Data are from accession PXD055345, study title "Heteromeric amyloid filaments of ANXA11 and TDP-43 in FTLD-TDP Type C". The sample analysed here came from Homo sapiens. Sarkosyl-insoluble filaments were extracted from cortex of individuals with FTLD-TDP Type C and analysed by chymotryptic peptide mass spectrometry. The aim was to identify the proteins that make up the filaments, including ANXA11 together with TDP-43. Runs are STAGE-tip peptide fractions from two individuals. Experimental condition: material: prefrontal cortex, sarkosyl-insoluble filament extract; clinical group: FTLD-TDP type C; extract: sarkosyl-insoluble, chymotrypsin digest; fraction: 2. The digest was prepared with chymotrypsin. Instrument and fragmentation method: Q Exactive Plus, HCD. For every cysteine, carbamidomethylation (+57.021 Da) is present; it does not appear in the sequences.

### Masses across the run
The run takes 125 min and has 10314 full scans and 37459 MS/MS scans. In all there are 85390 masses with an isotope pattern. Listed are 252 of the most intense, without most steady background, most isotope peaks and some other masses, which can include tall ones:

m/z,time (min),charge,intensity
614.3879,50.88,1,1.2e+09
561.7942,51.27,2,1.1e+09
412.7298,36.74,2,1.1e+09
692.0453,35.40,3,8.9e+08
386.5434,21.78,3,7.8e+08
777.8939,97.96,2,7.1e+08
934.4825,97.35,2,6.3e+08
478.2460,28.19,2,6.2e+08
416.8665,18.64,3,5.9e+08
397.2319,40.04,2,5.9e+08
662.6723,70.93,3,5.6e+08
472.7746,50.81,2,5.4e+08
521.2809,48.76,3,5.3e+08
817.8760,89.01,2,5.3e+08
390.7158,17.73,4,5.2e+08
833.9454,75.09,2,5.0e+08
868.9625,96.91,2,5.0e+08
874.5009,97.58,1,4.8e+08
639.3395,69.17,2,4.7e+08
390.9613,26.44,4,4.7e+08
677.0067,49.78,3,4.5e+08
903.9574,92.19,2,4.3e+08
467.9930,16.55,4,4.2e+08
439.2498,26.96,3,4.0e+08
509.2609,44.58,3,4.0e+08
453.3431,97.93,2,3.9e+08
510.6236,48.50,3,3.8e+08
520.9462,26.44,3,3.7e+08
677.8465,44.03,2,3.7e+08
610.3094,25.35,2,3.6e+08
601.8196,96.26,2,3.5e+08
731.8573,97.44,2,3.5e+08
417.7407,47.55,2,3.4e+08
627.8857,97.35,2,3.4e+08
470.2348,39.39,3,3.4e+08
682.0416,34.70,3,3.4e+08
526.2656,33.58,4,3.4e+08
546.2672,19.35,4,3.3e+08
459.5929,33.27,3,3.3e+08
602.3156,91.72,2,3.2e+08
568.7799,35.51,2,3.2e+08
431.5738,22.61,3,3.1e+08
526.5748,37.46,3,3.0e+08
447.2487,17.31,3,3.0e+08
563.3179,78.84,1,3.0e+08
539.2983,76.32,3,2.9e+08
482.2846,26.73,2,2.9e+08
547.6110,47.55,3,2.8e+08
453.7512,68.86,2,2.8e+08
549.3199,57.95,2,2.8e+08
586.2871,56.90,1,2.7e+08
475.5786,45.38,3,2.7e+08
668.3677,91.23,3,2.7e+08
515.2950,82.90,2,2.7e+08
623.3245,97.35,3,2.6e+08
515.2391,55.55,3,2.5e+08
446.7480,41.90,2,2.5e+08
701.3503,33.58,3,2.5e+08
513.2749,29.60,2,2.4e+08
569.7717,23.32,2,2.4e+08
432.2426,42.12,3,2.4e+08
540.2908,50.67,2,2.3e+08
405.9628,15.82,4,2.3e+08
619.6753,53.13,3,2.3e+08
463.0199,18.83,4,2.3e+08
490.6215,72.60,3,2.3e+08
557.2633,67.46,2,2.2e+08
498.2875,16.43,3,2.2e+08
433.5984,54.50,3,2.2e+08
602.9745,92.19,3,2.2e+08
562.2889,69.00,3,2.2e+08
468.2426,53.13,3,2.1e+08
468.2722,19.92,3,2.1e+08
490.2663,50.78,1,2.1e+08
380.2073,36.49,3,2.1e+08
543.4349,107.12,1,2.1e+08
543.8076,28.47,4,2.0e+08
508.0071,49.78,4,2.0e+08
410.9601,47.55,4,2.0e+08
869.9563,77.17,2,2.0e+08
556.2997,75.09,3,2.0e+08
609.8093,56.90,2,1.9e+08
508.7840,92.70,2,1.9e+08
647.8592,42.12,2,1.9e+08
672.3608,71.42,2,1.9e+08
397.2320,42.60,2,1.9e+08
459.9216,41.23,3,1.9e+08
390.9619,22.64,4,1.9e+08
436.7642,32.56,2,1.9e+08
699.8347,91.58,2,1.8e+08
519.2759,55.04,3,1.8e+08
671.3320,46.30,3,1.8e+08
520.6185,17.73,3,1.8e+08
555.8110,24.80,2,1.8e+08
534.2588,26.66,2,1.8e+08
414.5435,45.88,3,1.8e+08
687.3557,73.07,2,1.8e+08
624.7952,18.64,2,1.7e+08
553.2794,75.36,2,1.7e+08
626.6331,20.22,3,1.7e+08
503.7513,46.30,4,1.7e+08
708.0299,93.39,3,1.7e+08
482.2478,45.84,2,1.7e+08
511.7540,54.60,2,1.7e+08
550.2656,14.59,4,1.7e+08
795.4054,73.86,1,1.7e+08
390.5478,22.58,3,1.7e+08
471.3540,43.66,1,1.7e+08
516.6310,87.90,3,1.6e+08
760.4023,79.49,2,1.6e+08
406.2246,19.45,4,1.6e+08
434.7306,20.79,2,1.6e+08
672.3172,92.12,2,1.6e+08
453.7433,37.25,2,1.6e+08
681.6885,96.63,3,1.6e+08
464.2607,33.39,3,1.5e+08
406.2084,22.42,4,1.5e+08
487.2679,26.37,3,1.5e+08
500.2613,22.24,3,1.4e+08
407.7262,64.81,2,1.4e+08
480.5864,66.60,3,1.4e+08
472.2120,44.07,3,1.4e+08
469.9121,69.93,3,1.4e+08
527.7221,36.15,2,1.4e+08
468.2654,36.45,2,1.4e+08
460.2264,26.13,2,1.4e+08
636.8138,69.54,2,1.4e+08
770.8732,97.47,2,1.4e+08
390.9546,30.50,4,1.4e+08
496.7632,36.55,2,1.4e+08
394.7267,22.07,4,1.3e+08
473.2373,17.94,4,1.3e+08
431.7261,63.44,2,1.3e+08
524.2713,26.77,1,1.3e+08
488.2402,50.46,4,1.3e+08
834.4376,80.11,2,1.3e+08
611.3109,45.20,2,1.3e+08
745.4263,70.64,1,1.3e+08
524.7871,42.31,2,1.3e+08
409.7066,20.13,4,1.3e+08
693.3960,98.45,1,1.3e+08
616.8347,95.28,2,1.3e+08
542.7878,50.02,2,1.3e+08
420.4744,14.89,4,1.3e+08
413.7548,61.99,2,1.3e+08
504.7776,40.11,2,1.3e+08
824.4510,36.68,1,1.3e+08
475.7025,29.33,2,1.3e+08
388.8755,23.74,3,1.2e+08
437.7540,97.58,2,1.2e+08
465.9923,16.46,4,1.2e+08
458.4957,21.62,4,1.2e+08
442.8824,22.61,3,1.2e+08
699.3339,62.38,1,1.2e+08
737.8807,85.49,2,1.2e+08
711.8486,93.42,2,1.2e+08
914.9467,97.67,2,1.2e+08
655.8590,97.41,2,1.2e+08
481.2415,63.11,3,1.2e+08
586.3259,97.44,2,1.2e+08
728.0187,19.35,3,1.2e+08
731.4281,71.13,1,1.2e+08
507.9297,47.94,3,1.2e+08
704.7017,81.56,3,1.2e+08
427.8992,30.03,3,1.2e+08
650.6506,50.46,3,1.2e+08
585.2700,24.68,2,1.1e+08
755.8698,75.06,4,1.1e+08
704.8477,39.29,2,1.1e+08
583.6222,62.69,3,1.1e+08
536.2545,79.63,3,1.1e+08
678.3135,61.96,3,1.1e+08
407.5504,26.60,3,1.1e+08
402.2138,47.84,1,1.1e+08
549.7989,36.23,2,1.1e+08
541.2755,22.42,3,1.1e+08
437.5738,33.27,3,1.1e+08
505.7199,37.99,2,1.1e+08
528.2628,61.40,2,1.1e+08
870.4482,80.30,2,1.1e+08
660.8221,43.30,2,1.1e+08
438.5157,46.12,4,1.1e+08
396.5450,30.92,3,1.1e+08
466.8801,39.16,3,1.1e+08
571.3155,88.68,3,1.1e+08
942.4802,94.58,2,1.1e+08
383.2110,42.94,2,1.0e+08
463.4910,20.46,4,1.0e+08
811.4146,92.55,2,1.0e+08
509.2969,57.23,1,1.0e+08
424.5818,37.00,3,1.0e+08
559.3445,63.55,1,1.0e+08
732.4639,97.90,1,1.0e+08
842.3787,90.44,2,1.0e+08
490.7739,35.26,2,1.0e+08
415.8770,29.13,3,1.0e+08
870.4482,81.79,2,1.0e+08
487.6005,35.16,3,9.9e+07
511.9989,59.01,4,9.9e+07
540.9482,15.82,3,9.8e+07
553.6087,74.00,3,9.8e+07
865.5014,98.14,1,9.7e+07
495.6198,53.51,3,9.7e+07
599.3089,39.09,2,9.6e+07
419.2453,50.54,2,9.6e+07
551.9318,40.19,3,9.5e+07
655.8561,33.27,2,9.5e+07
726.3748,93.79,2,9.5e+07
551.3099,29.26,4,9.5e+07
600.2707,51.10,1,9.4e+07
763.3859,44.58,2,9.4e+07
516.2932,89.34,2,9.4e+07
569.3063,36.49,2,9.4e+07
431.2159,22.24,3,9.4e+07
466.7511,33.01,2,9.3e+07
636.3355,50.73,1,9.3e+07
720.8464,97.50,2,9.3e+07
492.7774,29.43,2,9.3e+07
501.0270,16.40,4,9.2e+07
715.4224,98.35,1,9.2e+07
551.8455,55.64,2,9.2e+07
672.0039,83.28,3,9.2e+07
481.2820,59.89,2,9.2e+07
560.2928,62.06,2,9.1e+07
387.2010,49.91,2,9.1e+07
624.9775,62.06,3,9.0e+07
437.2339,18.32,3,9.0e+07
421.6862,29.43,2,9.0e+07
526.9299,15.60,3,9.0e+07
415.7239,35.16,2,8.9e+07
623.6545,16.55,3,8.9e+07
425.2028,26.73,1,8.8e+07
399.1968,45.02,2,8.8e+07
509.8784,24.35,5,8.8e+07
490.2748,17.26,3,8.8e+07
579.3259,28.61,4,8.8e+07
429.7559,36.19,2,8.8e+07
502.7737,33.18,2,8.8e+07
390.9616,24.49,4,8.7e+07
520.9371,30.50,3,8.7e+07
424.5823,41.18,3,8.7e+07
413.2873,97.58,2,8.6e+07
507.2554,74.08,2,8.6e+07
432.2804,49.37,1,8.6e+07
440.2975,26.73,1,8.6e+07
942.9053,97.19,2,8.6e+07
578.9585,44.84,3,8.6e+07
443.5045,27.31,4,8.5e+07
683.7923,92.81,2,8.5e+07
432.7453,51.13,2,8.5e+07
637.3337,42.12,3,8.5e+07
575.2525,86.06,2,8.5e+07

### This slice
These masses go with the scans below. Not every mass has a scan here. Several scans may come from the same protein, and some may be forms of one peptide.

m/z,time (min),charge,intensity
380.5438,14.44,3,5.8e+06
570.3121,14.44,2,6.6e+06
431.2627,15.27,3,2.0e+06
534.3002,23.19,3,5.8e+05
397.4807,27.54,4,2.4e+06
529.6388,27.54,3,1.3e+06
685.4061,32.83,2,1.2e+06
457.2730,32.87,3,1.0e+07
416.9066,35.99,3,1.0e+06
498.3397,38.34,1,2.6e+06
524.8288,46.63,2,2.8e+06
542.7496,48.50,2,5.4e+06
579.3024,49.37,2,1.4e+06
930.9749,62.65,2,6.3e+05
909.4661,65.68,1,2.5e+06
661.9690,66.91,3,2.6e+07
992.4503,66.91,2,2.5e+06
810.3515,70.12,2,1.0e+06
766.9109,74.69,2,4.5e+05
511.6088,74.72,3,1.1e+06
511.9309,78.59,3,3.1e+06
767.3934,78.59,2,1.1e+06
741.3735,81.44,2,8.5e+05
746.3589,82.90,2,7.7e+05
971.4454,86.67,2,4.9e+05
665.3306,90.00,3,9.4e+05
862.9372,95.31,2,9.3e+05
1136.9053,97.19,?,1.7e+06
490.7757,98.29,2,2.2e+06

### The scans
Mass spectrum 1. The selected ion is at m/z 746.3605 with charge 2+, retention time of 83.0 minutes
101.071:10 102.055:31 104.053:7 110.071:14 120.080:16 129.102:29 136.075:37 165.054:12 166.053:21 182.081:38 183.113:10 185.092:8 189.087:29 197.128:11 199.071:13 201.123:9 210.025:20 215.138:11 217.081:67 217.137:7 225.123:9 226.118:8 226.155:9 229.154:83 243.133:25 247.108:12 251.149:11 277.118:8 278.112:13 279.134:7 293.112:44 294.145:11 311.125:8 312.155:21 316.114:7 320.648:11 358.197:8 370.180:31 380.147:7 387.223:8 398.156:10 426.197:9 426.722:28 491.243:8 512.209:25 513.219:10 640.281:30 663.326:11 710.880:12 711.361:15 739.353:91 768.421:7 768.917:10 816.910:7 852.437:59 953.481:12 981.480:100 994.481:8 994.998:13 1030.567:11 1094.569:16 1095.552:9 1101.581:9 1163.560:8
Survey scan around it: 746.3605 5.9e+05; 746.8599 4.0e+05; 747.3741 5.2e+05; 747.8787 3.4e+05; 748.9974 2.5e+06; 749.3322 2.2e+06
Suggested sequence: HLCTQVIEISEY, secure
What each peak is: 101.071 is Imm-Q, 102.055 is Imm-E, 110.071 is Imm-H, 136.075 is Imm-Y, 182.081 is y1, 183.113 is internal-IS-H2O, 189.087 is internal-SE-CO, 199.071 is internal-SE-H2O, 201.123 is internal-IS, 215.138 is internal-IE-CO, 217.081 is internal-SE, 225.123 is internal-IE-H2O, 243.133 is internal-IE, 251.149 is b2, 293.112 is y2-H2O, 311.125 is y2, 370.180 is b6^2, 380.147 is y3-H2O, 398.156 is y3, 426.722 is b7^2, 491.243 is b8^2, 640.281 is b5, 711.361 is a6, 739.353 is b6, 852.437 is b7, 953.481 is a8, 981.480 is b8, 1094.569 is b9

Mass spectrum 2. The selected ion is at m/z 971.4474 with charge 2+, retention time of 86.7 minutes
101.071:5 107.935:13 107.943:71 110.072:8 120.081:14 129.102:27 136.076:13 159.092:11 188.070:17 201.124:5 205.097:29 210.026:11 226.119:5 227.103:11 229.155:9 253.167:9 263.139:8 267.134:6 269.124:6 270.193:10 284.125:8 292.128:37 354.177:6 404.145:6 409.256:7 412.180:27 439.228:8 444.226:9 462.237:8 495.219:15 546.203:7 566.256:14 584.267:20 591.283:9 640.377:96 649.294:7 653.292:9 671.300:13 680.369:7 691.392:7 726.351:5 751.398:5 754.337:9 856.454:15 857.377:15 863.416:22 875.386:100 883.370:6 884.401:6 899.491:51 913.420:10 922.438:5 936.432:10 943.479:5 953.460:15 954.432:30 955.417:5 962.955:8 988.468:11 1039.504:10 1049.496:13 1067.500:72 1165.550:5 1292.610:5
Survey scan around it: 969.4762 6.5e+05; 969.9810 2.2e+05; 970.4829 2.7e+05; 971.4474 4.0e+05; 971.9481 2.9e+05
Suggested sequence: GFKEEYEALPEGQTASW, secure
What each peak is: 101.071 is Imm-Q, 120.081 is Imm-F, 136.076 is Imm-Y, 159.092 is Imm-W, 205.097 is b2, 284.125 is internal-PEG, 292.128 is y2, 412.180 is internal-PEGQ, 444.226 is b4-H2O, 462.237 is b4, 584.267 is internal-PEGQTA, 591.283 is b5, 649.294 is y6, 754.337 is b6, 857.377 is y8-H2O, 875.386 is y8, 883.370 is b7, 954.432 is b8, 988.468 is y9, 1039.504 is a9, 1049.496 is b9-H2O, 1067.500 is b9

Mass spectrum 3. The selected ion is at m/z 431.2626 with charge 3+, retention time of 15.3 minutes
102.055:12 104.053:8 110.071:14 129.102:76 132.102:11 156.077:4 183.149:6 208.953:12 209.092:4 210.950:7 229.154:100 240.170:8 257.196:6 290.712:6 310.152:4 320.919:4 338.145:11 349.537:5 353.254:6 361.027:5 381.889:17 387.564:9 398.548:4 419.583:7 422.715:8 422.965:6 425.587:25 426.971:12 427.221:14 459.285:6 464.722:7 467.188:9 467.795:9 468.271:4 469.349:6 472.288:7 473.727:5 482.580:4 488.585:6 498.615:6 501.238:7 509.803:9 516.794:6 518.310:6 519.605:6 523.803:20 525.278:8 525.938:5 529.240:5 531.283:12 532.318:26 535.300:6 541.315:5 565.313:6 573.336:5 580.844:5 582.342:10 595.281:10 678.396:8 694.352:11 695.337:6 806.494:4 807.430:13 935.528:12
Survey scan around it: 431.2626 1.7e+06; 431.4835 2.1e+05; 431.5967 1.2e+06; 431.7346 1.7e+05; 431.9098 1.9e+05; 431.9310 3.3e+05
Suggested sequence: KKIVKEAHEPL, secure
What each peak is: 102.055 is Imm-E, 110.071 is Imm-H, 129.102 is b2^2, 132.102 is y1, 229.154 is y2, 240.170 is b2-NH3, 257.196 is b2, 290.712 is b5-NH3^2, 338.145 is internal-EAH, 353.254 is b3-NH3, 425.587 is precursor-NH3^3, 459.285 is b8-NH3^2, 467.188 is internal-EAHE, 467.795 is b8^2, 469.349 is b4, 523.803 is b9-NH3^2, 532.318 is b9^2, 573.336 is y10-H2O^2, 580.844 is b10^2, 582.342 is y10^2, 695.337 is y6

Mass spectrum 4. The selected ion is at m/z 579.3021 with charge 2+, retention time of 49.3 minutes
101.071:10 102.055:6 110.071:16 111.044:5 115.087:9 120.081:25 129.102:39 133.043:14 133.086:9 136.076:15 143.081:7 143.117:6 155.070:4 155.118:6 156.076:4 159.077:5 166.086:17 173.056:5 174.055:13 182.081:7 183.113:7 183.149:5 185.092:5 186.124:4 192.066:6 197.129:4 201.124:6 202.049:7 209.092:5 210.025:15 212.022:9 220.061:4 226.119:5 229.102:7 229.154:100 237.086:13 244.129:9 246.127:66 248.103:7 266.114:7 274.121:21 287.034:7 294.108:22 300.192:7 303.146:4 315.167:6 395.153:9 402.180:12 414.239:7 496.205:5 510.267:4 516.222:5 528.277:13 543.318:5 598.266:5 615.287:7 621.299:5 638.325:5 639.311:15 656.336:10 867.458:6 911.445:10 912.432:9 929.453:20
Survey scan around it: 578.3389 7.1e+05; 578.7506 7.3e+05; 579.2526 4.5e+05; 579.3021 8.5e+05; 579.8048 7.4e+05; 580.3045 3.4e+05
Suggested sequence: CLQNVDKAPL, secure
What each peak is: 101.071 is Imm-Q, 133.043 is a1, 229.154 is y2, 246.127 is a2, 274.121 is b2, 300.192 is y3, 315.167 is internal-DKA, 402.180 is b3, 516.222 is b4, 543.318 is y5, 598.266 is b5-NH3, 615.287 is b5, 867.458 is y8-NH3, 911.445 is b8-H2O, 929.453 is b8

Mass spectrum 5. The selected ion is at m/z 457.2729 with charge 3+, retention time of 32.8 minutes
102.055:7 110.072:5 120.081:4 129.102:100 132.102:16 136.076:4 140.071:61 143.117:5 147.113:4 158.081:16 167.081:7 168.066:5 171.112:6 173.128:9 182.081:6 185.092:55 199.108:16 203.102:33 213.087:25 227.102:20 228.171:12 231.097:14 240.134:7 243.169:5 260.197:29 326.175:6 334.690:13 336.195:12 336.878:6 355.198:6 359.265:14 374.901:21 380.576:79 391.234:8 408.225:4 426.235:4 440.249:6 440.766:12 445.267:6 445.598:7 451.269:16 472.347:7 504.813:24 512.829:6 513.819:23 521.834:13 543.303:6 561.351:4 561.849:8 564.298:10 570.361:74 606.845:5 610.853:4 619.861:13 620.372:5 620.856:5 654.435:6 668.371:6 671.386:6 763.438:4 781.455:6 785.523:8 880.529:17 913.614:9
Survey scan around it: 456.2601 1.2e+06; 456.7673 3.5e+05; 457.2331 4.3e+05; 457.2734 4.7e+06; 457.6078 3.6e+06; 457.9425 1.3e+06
Suggested sequence: ETPEKANKIVKL, secure
What each peak is: 102.055 is a1, 132.102 is y1, 203.102 is a2, 213.087 is b2-H2O, 231.097 is b2, 243.169 is y2-NH3, 260.197 is y2, 355.198 is internal-PEK, 359.265 is y3, 380.576 is y10^3, 426.235 is internal-PEKA, 451.269 is precursor-H2O^3, 472.347 is y4, 512.829 is y9-H2O^2, 521.834 is y9^2, 561.351 is y10-H2O^2, 561.849 is y10-NH3^2, 570.361 is y10^2, 610.853 is b11-H2O^2, 619.861 is b11^2, 668.371 is internal-PEKANK, 785.523 is y7, 913.614 is y8

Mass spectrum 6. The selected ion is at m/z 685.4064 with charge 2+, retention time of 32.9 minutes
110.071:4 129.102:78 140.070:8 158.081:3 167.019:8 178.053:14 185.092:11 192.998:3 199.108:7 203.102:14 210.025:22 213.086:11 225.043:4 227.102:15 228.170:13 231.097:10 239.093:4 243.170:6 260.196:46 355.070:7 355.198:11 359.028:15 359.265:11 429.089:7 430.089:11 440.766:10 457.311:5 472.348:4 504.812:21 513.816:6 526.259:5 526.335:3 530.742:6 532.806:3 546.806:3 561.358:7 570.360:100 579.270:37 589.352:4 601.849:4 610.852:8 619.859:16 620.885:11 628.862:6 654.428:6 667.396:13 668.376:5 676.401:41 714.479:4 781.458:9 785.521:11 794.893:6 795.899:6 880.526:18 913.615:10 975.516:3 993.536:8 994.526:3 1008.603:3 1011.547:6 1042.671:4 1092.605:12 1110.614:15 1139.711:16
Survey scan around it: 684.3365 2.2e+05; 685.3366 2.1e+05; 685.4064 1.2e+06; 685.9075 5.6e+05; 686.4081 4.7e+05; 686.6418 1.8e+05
Same neutral mass as scan 5, at another charge and at about the same time. Shared peaks include that scan's b2, b11^2, y2, y3, y4, y7, y8 and y10^2.
Suggested sequence: ETPEKANKIVKL, secure
What each peak is: 199.108 is internal-TP, 203.102 is a2, 213.086 is b2-H2O, 227.102 is internal-PE, 228.170 is internal-VK, 231.097 is b2, 243.170 is y2-NH3, 260.196 is y2, 355.198 is internal-PEK, 359.265 is y3, 457.311 is y8^2, 472.348 is y4, 546.806 is b10-H2O^2, 561.358 is y10-H2O^2, 570.360 is y10^2, 610.852 is b11-H2O^2, 619.859 is b11^2, 620.885 is y11^2, 676.401 is precursor-H2O^2, 714.479 is y6, 785.521 is y7, 913.615 is y8, 993.536 is b9-H2O, 994.526 is b9-NH3, 1011.547 is b9, 1042.671 is y9, 1092.605 is b10-H2O, 1110.614 is b10, 1139.711 is y10

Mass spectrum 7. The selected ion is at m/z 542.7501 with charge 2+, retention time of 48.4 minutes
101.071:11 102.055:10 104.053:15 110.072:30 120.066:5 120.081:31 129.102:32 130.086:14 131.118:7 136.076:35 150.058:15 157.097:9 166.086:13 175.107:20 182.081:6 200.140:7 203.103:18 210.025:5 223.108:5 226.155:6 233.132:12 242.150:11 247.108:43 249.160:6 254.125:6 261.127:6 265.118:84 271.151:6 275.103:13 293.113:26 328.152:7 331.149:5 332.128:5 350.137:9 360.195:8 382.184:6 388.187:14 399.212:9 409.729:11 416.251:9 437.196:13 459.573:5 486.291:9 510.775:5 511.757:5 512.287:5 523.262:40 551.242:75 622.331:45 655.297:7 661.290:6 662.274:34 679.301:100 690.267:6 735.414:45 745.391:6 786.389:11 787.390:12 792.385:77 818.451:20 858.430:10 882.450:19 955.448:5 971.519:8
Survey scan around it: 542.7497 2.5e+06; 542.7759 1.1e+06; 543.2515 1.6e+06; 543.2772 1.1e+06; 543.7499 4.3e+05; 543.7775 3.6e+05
Suggested sequence: EYLQNRMM, secure
What each peak is: 101.071 is Imm-Q, 102.055 is a1, 104.053 is Imm-M, 136.076 is Imm-Y, 150.058 is y1, 242.150 is internal-LQ, 265.118 is a2, 271.151 is internal-NR, 275.103 is b2-H2O, 293.113 is b2, 388.187 is b3-H2O, 399.212 is internal-QNR, 437.196 is y3, 551.242 is y4, 662.274 is y5-NH3, 679.301 is y5, 786.389 is b6-H2O, 792.385 is y6, 955.448 is y7

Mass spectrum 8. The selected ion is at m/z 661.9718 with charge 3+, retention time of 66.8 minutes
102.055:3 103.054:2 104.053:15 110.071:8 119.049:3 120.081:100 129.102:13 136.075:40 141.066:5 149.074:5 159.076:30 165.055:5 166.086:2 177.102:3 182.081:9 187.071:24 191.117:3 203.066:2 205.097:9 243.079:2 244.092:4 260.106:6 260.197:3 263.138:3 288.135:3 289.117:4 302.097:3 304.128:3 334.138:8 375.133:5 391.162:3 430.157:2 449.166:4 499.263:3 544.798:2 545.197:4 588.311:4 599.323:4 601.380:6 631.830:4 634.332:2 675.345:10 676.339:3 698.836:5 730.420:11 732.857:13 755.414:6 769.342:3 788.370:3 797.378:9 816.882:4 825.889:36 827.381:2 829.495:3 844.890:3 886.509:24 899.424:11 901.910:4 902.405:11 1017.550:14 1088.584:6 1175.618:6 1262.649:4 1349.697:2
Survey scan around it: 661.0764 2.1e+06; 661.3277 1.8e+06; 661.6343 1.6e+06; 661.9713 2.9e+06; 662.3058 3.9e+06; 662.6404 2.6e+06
Suggested sequence: DAFGEDSSSAMGVENRAKL, secure
What each peak is: 102.055 is Imm-E, 104.053 is Imm-M, 120.081 is Imm-F, 159.076 is a2, 177.102 is internal-FG-CO, 187.071 is b2, 203.066 is internal-DS, 205.097 is internal-FG, 244.092 is internal-EN, 260.106 is internal-AMG, 260.197 is y2, 288.135 is internal-MGV, 302.097 is internal-GED, 334.138 is b3, 391.162 is b4, 449.166 is internal-FGED, 499.263 is internal-VENR, 544.798 is y10^2, 588.311 is y11^2, 601.380 is y5, 631.830 is y12^2, 675.345 is y13^2, 730.420 is y6, 732.857 is y14^2, 788.370 is y15-H2O^2, 797.378 is y15^2, 816.882 is y16-H2O^2, 825.889 is y16^2, 829.495 is y7, 886.509 is y8, 899.424 is y17^2, 1017.550 is y9, 1088.584 is y10, 1175.618 is y11, 1262.649 is y12

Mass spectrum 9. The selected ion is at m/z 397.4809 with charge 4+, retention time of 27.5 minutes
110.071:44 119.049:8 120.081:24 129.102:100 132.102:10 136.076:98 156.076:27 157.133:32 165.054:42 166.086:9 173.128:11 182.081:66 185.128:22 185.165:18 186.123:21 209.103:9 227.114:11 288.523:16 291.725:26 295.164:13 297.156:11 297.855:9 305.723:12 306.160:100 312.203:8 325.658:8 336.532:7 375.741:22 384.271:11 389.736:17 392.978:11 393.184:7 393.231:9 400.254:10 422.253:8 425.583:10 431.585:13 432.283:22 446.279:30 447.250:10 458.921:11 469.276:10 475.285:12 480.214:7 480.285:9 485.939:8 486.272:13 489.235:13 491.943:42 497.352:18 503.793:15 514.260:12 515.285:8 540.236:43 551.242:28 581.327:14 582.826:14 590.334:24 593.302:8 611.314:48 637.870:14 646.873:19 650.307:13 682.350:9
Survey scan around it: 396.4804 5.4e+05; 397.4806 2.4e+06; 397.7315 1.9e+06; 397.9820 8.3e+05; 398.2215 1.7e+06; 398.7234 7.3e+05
Suggested sequence: LVRKISGHDTGKLY, secure
What each peak is: 110.071 is Imm-H, 136.076 is Imm-Y, 182.081 is y1, 185.165 is a2, 295.164 is y2, 297.855 is b8^3, 305.723 is b5^2, 384.271 is internal-VRK, 392.978 is precursor-H2O^4, 393.231 is precursor-H2O^4 isotope, 400.254 is internal-TGKL, 431.585 is b12^3, 446.279 is b8^2, 458.921 is y12^3, 469.276 is b13^3, 480.285 is y4, 489.235 is y9^2, 491.943 is y13^3, 497.352 is b4, 503.793 is b9^2, 581.327 is y5, 582.826 is b11^2, 637.870 is b12-H2O^2, 646.873 is b12^2

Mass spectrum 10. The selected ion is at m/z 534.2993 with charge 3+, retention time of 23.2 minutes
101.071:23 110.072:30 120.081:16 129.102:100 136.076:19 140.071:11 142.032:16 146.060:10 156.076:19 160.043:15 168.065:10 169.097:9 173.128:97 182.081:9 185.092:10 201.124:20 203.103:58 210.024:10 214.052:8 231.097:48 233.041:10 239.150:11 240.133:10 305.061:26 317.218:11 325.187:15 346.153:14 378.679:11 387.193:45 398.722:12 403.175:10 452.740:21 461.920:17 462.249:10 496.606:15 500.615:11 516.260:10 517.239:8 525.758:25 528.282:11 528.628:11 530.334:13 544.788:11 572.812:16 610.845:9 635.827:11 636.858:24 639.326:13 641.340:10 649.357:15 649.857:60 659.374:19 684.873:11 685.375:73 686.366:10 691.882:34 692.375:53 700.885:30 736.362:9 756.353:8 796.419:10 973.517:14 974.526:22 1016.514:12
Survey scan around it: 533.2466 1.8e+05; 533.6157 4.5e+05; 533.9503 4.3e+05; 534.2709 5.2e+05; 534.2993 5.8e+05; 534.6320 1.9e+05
Suggested sequence: TVQKKGYHEIREL, secure
What each peak is: 101.071 is Imm-Q, 110.072 is Imm-H, 136.076 is Imm-Y, 173.128 is a2, 201.124 is b2, 398.722 is y6^2, 500.615 is y12^3, 528.282 is internal-EIRE, 528.628 is precursor-NH3^3, 530.334 is y4, 572.812 is y9^2, 636.858 is y10^2, 659.374 is y5, 691.882 is y11-H2O^2, 692.375 is y11-NH3^2, 700.885 is y11^2, 796.419 is y6, 1016.514 is y8

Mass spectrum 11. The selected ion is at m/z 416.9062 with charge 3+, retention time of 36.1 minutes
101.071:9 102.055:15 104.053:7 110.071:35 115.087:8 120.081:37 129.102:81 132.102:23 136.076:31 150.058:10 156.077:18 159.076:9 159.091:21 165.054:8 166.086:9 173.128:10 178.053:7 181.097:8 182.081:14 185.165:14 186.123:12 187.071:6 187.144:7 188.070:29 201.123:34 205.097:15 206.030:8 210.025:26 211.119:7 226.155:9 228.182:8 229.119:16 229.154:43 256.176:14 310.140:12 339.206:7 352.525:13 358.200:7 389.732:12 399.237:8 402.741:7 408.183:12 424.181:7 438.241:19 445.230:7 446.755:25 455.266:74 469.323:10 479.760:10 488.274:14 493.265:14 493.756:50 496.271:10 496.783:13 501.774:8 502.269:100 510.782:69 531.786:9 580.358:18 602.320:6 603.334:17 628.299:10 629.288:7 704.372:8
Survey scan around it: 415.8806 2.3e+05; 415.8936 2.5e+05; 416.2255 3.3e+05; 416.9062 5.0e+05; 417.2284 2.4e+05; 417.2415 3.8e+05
Suggested sequence: ARLKPPDNQPL, probable
What each peak is: 101.071 is Imm-Q, 132.102 is y1, 211.119 is b2-NH3, 229.154 is y2, 310.140 is internal-PPD, 389.732 is b7^2, 424.181 is internal-PPDN, 438.241 is b8-NH3^2, 446.755 is b8^2, 469.323 is b4, 501.774 is b9-H2O^2, 502.269 is b9-NH3^2, 510.782 is b9^2

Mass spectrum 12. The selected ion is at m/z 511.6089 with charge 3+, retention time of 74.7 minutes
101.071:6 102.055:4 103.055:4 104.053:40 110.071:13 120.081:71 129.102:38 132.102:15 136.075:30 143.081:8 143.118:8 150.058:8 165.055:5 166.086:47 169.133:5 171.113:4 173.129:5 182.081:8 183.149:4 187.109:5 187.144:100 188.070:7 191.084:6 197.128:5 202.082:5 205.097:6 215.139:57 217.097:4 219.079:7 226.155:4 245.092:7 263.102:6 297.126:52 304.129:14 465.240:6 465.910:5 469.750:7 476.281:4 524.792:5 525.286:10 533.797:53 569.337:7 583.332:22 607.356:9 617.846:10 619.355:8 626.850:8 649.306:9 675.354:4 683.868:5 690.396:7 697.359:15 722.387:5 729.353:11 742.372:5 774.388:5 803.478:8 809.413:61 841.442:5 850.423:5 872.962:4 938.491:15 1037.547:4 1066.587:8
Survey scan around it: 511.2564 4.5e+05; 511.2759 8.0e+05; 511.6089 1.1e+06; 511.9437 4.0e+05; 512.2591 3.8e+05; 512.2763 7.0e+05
Suggested sequence: KPVIRDELDVSNF via the M+1 peak, secure
What each peak is: 102.055 is Imm-E, 120.081 is Imm-F, 166.086 is y1, 226.155 is b2, 263.102 is y2-NH3, 476.281 is b8^2, 524.792 is b9-H2O^2, 525.286 is b9-NH3^2, 533.797 is b9^2, 583.332 is b10^2, 617.846 is b11-H2O^2, 626.850 is b11^2, 675.354 is b12-NH3^2, 683.868 is b12^2, 1066.587 is b9

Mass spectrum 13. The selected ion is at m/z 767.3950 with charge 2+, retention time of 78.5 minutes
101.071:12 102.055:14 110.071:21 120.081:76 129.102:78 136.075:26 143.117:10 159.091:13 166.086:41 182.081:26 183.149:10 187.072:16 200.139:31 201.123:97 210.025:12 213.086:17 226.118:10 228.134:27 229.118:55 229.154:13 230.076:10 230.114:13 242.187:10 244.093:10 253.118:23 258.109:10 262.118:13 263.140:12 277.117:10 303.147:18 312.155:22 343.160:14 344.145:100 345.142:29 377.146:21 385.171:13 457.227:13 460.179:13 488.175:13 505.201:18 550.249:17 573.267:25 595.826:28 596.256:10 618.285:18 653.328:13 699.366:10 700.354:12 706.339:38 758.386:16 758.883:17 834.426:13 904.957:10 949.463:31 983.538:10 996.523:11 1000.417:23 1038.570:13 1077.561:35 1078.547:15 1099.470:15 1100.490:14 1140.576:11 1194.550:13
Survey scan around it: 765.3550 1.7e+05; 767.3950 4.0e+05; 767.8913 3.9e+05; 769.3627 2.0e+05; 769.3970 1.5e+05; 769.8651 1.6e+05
Suggested sequence: DLDLKDKPLGEGSF, secure
What each peak is: 102.055 is Imm-E, 120.081 is Imm-F, 166.086 is y1, 187.072 is internal-GE, 201.123 is a2, 229.118 is b2, 242.187 is internal-LK, 244.093 is internal-GEG, 253.118 is y2, 344.145 is b3, 457.227 is b4, 595.826 is y11^2, 653.328 is y12^2, 700.354 is b6, 706.339 is y7, 758.386 is precursor-H2O^2, 758.883 is precursor-NH3^2, 834.426 is y8, 949.463 is y9, 1038.570 is b9, 1077.561 is y10

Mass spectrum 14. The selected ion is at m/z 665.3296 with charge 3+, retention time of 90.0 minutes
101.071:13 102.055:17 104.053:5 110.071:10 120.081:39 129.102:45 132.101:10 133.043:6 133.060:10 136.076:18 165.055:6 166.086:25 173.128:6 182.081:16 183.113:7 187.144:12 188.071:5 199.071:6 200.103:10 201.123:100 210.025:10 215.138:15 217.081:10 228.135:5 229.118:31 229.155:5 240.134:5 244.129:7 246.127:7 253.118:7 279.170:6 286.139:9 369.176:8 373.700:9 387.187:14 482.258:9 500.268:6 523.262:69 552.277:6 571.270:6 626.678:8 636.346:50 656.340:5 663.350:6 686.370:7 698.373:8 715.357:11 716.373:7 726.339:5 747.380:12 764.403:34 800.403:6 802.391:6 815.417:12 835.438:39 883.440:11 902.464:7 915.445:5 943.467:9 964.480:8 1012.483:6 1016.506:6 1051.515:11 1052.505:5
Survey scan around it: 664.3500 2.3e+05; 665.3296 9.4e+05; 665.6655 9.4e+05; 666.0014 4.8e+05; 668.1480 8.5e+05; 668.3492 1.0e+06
Suggested sequence: DLSEKLEQSEAQLGRGSF, secure
What each peak is: 101.071 is Imm-Q, 102.055 is Imm-E, 120.081 is Imm-F, 166.086 is y1, 199.071 is internal-SE-H2O, 200.103 is internal-AQ, 201.123 is a2, 217.081 is internal-SE, 229.118 is b2, 253.118 is y2, 373.700 is y7-H2O^2, 500.268 is internal-EKLE, 523.262 is y5, 571.270 is b10-H2O^2, 636.346 is y6, 686.370 is b6, 747.380 is y7-NH3, 764.403 is y7, 815.417 is b7, 835.438 is y8, 883.440 is y16^2, 943.467 is b8, 964.480 is y9, 1012.483 is b9-H2O, 1051.515 is y10

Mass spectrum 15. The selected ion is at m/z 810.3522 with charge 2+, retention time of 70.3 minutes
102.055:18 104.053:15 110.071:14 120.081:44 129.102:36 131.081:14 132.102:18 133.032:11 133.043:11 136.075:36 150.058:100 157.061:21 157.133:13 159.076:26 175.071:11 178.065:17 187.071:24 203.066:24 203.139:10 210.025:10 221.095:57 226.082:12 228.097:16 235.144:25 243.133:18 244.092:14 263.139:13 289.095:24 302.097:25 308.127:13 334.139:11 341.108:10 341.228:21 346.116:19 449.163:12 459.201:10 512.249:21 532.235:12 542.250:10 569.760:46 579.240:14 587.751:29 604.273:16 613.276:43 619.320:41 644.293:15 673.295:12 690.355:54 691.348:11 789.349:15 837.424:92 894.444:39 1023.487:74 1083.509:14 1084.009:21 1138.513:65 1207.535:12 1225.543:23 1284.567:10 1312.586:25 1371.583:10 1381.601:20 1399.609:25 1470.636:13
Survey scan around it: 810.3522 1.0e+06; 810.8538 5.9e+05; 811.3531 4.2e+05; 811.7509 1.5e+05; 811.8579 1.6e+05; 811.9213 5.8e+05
Suggested sequence: AIRYDAFGEDSSSAM, secure
What each peak is: 102.055 is Imm-E, 104.053 is Imm-M, 120.081 is Imm-F, 131.081 is internal-SA-CO, 136.075 is Imm-Y, 150.058 is y1, 157.061 is internal-SS-H2O, 157.133 is a2, 159.076 is internal-SA, 175.071 is internal-SS, 187.071 is internal-DA, 203.066 is internal-DS, 221.095 is y2, 302.097 is internal-GED, 308.127 is y3, 334.139 is internal-DAF, 341.228 is b3, 449.163 is internal-FGED, 512.249 is b9^2, 569.760 is b10^2, 604.273 is b11-H2O^2, 613.276 is b11^2, 619.320 is b5, 690.355 is b6, 837.424 is b7, 894.444 is b8, 1023.487 is b9, 1138.513 is b10, 1207.535 is b11-H2O, 1225.543 is b11, 1312.586 is b12, 1381.601 is b13-H2O, 1399.609 is b13, 1470.636 is b14

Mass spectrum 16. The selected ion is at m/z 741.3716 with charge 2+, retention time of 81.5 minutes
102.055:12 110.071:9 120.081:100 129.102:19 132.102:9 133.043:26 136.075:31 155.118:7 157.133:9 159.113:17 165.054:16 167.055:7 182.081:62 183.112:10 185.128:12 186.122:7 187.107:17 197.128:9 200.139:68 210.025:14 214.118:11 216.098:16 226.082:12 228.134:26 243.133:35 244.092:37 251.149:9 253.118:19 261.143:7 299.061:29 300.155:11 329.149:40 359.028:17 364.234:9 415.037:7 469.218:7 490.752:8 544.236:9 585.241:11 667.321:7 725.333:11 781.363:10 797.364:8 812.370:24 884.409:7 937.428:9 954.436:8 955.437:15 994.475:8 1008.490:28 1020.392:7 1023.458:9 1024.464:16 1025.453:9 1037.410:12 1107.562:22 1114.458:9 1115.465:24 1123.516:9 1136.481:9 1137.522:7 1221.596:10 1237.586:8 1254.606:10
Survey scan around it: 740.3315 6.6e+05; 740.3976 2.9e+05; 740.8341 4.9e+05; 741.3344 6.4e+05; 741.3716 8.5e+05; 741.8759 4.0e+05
Suggested sequence: NLSCIHSPVVNEL, secure
What each peak is: 102.055 is Imm-E, 110.071 is Imm-H, 132.102 is y1, 133.043 is Imm-C(cam), 200.139 is a2, 228.134 is b2, 243.133 is y2-H2O, 261.143 is y2, 667.321 is b12-NH3^2, 725.333 is b6, 812.370 is b7, 1008.490 is b9, 1107.562 is b10, 1221.596 is b11, 1237.586 is y11-NH3, 1254.606 is y11

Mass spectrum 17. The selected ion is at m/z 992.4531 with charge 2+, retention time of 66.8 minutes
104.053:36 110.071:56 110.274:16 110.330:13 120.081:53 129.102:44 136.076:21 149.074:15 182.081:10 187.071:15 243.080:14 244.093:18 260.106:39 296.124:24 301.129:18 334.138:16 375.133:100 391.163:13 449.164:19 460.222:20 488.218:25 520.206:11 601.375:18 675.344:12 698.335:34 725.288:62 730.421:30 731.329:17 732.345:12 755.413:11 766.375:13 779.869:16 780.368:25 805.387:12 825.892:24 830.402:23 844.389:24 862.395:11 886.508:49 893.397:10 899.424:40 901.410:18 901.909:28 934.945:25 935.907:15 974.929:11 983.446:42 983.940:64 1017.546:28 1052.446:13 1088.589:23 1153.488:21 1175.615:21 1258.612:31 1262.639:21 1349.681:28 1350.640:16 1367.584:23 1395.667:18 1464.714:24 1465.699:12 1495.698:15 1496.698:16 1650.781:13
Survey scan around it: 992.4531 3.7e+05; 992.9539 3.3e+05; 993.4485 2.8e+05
Same neutral mass as scan 8, at another charge and at about the same time. Recurring here: that scan's y8, y9, y10, y11, y12, y13^2, y16^2 and y17^2.
Suggested sequence: DAFGEDSSSAMGVENRAKL, secure
What each peak is: 104.053 is Imm-M, 120.081 is Imm-F, 187.071 is b2, 260.106 is internal-AMG, 334.138 is b3, 391.163 is b4, 449.164 is internal-FGED, 520.206 is b5, 601.375 is y5, 675.344 is y13^2, 730.421 is y6, 825.892 is y16^2, 886.508 is y8, 899.424 is y17^2, 934.945 is y18^2, 983.446 is precursor-H2O^2, 983.940 is precursor-NH3^2, 1017.546 is y9, 1088.589 is y10, 1175.615 is y11, 1262.639 is y12, 1349.681 is y13, 1464.714 is y14, 1650.781 is y16

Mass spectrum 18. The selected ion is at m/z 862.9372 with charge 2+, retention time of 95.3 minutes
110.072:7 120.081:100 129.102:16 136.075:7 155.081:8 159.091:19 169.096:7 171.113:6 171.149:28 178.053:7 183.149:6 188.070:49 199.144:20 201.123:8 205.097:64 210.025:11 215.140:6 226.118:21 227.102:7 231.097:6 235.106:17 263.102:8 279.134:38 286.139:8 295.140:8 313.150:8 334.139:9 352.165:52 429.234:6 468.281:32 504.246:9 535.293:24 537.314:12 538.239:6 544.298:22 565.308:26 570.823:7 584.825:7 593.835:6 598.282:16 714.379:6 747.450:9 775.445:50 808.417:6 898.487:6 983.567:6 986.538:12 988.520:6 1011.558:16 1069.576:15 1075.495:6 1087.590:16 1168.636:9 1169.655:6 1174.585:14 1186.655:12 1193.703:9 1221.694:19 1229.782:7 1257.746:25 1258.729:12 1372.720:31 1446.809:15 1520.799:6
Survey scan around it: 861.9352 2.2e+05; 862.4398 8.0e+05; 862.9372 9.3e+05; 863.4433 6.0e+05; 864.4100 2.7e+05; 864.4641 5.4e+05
Suggested sequence: VVTQHPLPNTVADFW via the M+1 peak, probable
What each peak is: 110.072 is Imm-H, 120.081 is Imm-F, 159.091 is Imm-W, 171.113 is internal-VA, 171.149 is a2, 199.144 is b2, 201.123 is internal-VT, 205.097 is y1, 235.106 is internal-DF-CO, 263.102 is internal-DF, 286.139 is internal-VAD, 295.140 is internal-PNT-H2O, 313.150 is internal-PNT, 334.139 is internal-ADF, 352.165 is y2, 535.293 is b10-H2O^2, 537.314 is a5, 544.298 is b10^2, 565.308 is b5, 584.825 is b11-H2O^2, 593.835 is b11^2, 598.282 is internal-PNTVAD, 747.450 is a7, 775.445 is b7, 986.538 is b9, 1069.576 is b10-H2O, 1087.590 is b10, 1168.636 is b11-H2O, 1186.655 is b11, 1372.720 is b13

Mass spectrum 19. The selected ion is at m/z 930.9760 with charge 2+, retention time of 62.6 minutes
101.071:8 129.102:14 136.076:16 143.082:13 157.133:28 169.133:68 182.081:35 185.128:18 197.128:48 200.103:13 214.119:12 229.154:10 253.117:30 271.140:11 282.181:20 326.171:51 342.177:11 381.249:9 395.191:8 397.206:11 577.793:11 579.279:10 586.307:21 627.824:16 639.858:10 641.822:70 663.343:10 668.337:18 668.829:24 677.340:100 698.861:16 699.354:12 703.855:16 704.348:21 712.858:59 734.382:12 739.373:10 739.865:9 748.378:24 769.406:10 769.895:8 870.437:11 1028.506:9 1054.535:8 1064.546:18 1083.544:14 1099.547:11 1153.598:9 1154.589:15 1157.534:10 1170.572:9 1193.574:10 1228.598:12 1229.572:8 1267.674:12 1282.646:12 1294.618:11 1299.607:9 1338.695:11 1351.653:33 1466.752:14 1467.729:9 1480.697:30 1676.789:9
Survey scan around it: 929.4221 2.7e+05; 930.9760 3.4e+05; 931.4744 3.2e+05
Suggested sequence: ALPVEGTETRVNAQAAAY, secure
What each peak is: 101.071 is Imm-Q, 136.076 is Imm-Y, 157.133 is a2, 182.081 is y1, 185.128 is b2, 214.119 is internal-AAA, 253.117 is y2, 271.140 is internal-AQA, 282.181 is b3, 326.171 is internal-PVE, 342.177 is internal-AQAA, 381.249 is b4, 395.191 is y4, 769.406 is b15^2, 1064.546 is y10, 1193.574 is y11, 1267.674 is b12, 1294.618 is y12, 1338.695 is b13, 1351.653 is y13, 1466.752 is b14, 1480.697 is y14

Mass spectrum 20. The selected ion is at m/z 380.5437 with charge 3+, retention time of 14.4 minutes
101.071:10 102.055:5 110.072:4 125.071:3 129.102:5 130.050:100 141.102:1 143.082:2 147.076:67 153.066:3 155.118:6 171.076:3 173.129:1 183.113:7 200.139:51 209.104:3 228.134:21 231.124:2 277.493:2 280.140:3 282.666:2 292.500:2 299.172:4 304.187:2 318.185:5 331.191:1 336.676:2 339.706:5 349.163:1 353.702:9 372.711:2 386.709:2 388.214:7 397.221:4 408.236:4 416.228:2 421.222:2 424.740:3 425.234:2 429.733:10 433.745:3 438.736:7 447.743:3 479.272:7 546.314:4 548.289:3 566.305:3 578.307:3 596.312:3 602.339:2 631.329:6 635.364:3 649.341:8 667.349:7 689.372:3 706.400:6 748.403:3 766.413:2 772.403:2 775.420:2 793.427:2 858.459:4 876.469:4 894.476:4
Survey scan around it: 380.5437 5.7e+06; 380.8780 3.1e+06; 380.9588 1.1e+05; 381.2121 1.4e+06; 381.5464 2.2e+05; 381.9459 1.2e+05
Suggested sequence: NLAKHAASTVQ, secure
What each peak is: 101.071 is Imm-Q, 110.072 is Imm-H, 130.050 is y1-NH3, 143.082 is internal-AA, 147.076 is y1, 200.139 is a2, 209.104 is internal-HA, 228.134 is b2, 280.140 is internal-HAA, 282.666 is b5^2, 299.172 is b3, 318.185 is b6^2, 353.702 is b7^2, 388.214 is b8-H2O^2, 397.221 is b8^2, 408.236 is internal-AKHA, 438.736 is b9-H2O^2, 447.743 is b9^2, 546.314 is b5-H2O, 635.364 is b6, 689.372 is b7-NH3, 706.400 is b7, 775.420 is b8-H2O, 793.427 is b8, 876.469 is b9-H2O, 894.476 is b9

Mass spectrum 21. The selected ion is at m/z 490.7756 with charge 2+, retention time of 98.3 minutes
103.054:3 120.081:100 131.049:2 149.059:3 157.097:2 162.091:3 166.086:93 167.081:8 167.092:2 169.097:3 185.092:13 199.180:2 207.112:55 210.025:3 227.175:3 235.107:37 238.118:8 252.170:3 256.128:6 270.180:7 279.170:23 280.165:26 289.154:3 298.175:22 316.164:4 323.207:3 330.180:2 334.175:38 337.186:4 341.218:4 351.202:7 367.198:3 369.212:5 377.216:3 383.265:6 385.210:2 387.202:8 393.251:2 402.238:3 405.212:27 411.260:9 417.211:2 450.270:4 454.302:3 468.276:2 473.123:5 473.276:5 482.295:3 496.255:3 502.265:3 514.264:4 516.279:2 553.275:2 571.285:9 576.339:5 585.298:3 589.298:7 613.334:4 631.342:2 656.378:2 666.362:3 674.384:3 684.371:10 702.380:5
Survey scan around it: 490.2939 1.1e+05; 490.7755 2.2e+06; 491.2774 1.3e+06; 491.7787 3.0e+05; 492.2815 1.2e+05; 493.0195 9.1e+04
Suggested sequence: SFVAPSILF, secure
What each peak is: 120.081 is Imm-F, 157.097 is internal-PS-CO, 166.086 is y1, 167.081 is internal-PS-H2O, 167.092 is y1 isotope, 169.097 is internal-AP, 185.092 is internal-PS, 199.180 is internal-IL-CO, 207.112 is a2, 227.175 is internal-IL, 235.107 is b2, 238.118 is internal-APS-H2O, 256.128 is internal-APS, 279.170 is y2, 280.165 is internal-PSI-H2O, 298.175 is internal-PSI, 316.164 is b3-H2O, 334.175 is b3, 369.212 is internal-APSI, 377.216 is a4, 387.202 is b4-H2O, 405.212 is b4, 411.260 is internal-PSIL, 502.265 is b5, 571.285 is b6-H2O, 576.339 is y5, 589.298 is b6, 674.384 is a7, 684.371 is b7-H2O, 702.380 is b7

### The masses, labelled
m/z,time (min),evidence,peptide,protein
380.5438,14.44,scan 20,NLAKHAASTVQ,NOP58
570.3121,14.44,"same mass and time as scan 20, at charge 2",NLAKHAASTVQ,NOP58
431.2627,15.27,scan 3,KKIVKEAHEPL,NOP58
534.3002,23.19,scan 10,TVQKKGYHEIREL,PTPRT
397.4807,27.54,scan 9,LVRKISGHDTGKLY,RPS6KA5
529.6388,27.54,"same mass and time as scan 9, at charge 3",LVRKISGHDTGKLY,RPS6KA5
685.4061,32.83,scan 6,ETPEKANKIVKL,NOP58
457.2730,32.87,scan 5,ETPEKANKIVKL,NOP58
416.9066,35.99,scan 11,ARLKPPDNQPL,RPS6KA5
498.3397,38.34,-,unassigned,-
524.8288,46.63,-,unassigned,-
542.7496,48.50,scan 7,EYLQNRMM,NOP58
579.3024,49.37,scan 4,CLQNVDKAPL,RPS6KA5
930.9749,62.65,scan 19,ALPVEGTETRVNAQAAAY,COPS5
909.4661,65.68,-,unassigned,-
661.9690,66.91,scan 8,DAFGEDSSSAMGVENRAKL,NOP58
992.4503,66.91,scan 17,DAFGEDSSSAMGVENRAKL,NOP58
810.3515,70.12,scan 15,AIRYDAFGEDSSSAM,NOP58
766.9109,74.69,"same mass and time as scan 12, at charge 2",KPVIRDELDVSNF via the M+1 peak,RPS6KA5
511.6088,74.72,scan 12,KPVIRDELDVSNF via the M+1 peak,RPS6KA5
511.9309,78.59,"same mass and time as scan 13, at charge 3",DLDLKDKPLGEGSF,RPS6KA5
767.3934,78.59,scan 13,DLDLKDKPLGEGSF,RPS6KA5
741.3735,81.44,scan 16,NLSCIHSPVVNEL,NOP58
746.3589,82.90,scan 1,HLCTQVIEISEY,NOP58
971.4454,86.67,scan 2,GFKEEYEALPEGQTASW,PTPRT
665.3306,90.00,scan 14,DLSEKLEQSEAQLGRGSF,COPS5
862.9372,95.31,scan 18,VVTQHPLPNTVADFW via the M+1 peak,PTPRT
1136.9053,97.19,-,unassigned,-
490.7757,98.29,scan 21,SFVAPSILF,RPS6KA5 (or a close relative)

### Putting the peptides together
- Scans 1, 3, 5, 6, 7, 8, 15, 16, 17 and 20: 8 peptides of Nucleolar protein 58 (NOP58, Q9Y2X3). These scans cover residues 33-44, 77-87, 103-115, 256-267, 273-280, 307-317 and 369-391 of its 529 residues.
- Scans 2, 10 and 18: 3 peptides of Receptor-type tyrosine-protein phosphatase T (PTPRT, O14522). These scans cover residues 888-904, 1030-1042 and 1247-1261 of its 1441 residues.
- Scans 4, 9, 11, 12, 13 and 21: 6 peptides of Ribosomal protein S6 kinase alpha-5 (RPS6KA5, O75582). These scans cover residues 65-78, 336-348, 376-384, 424-437, 569-579 and 731-740 of its 802 residues. 1 of the peptides could also come from a close relative.
- Scans 14 and 19: 2 peptides of COP9 signalosome complex subunit 5 (COPS5, Q92905). These scans cover residues 97-114 and 268-285 of its 334 residues.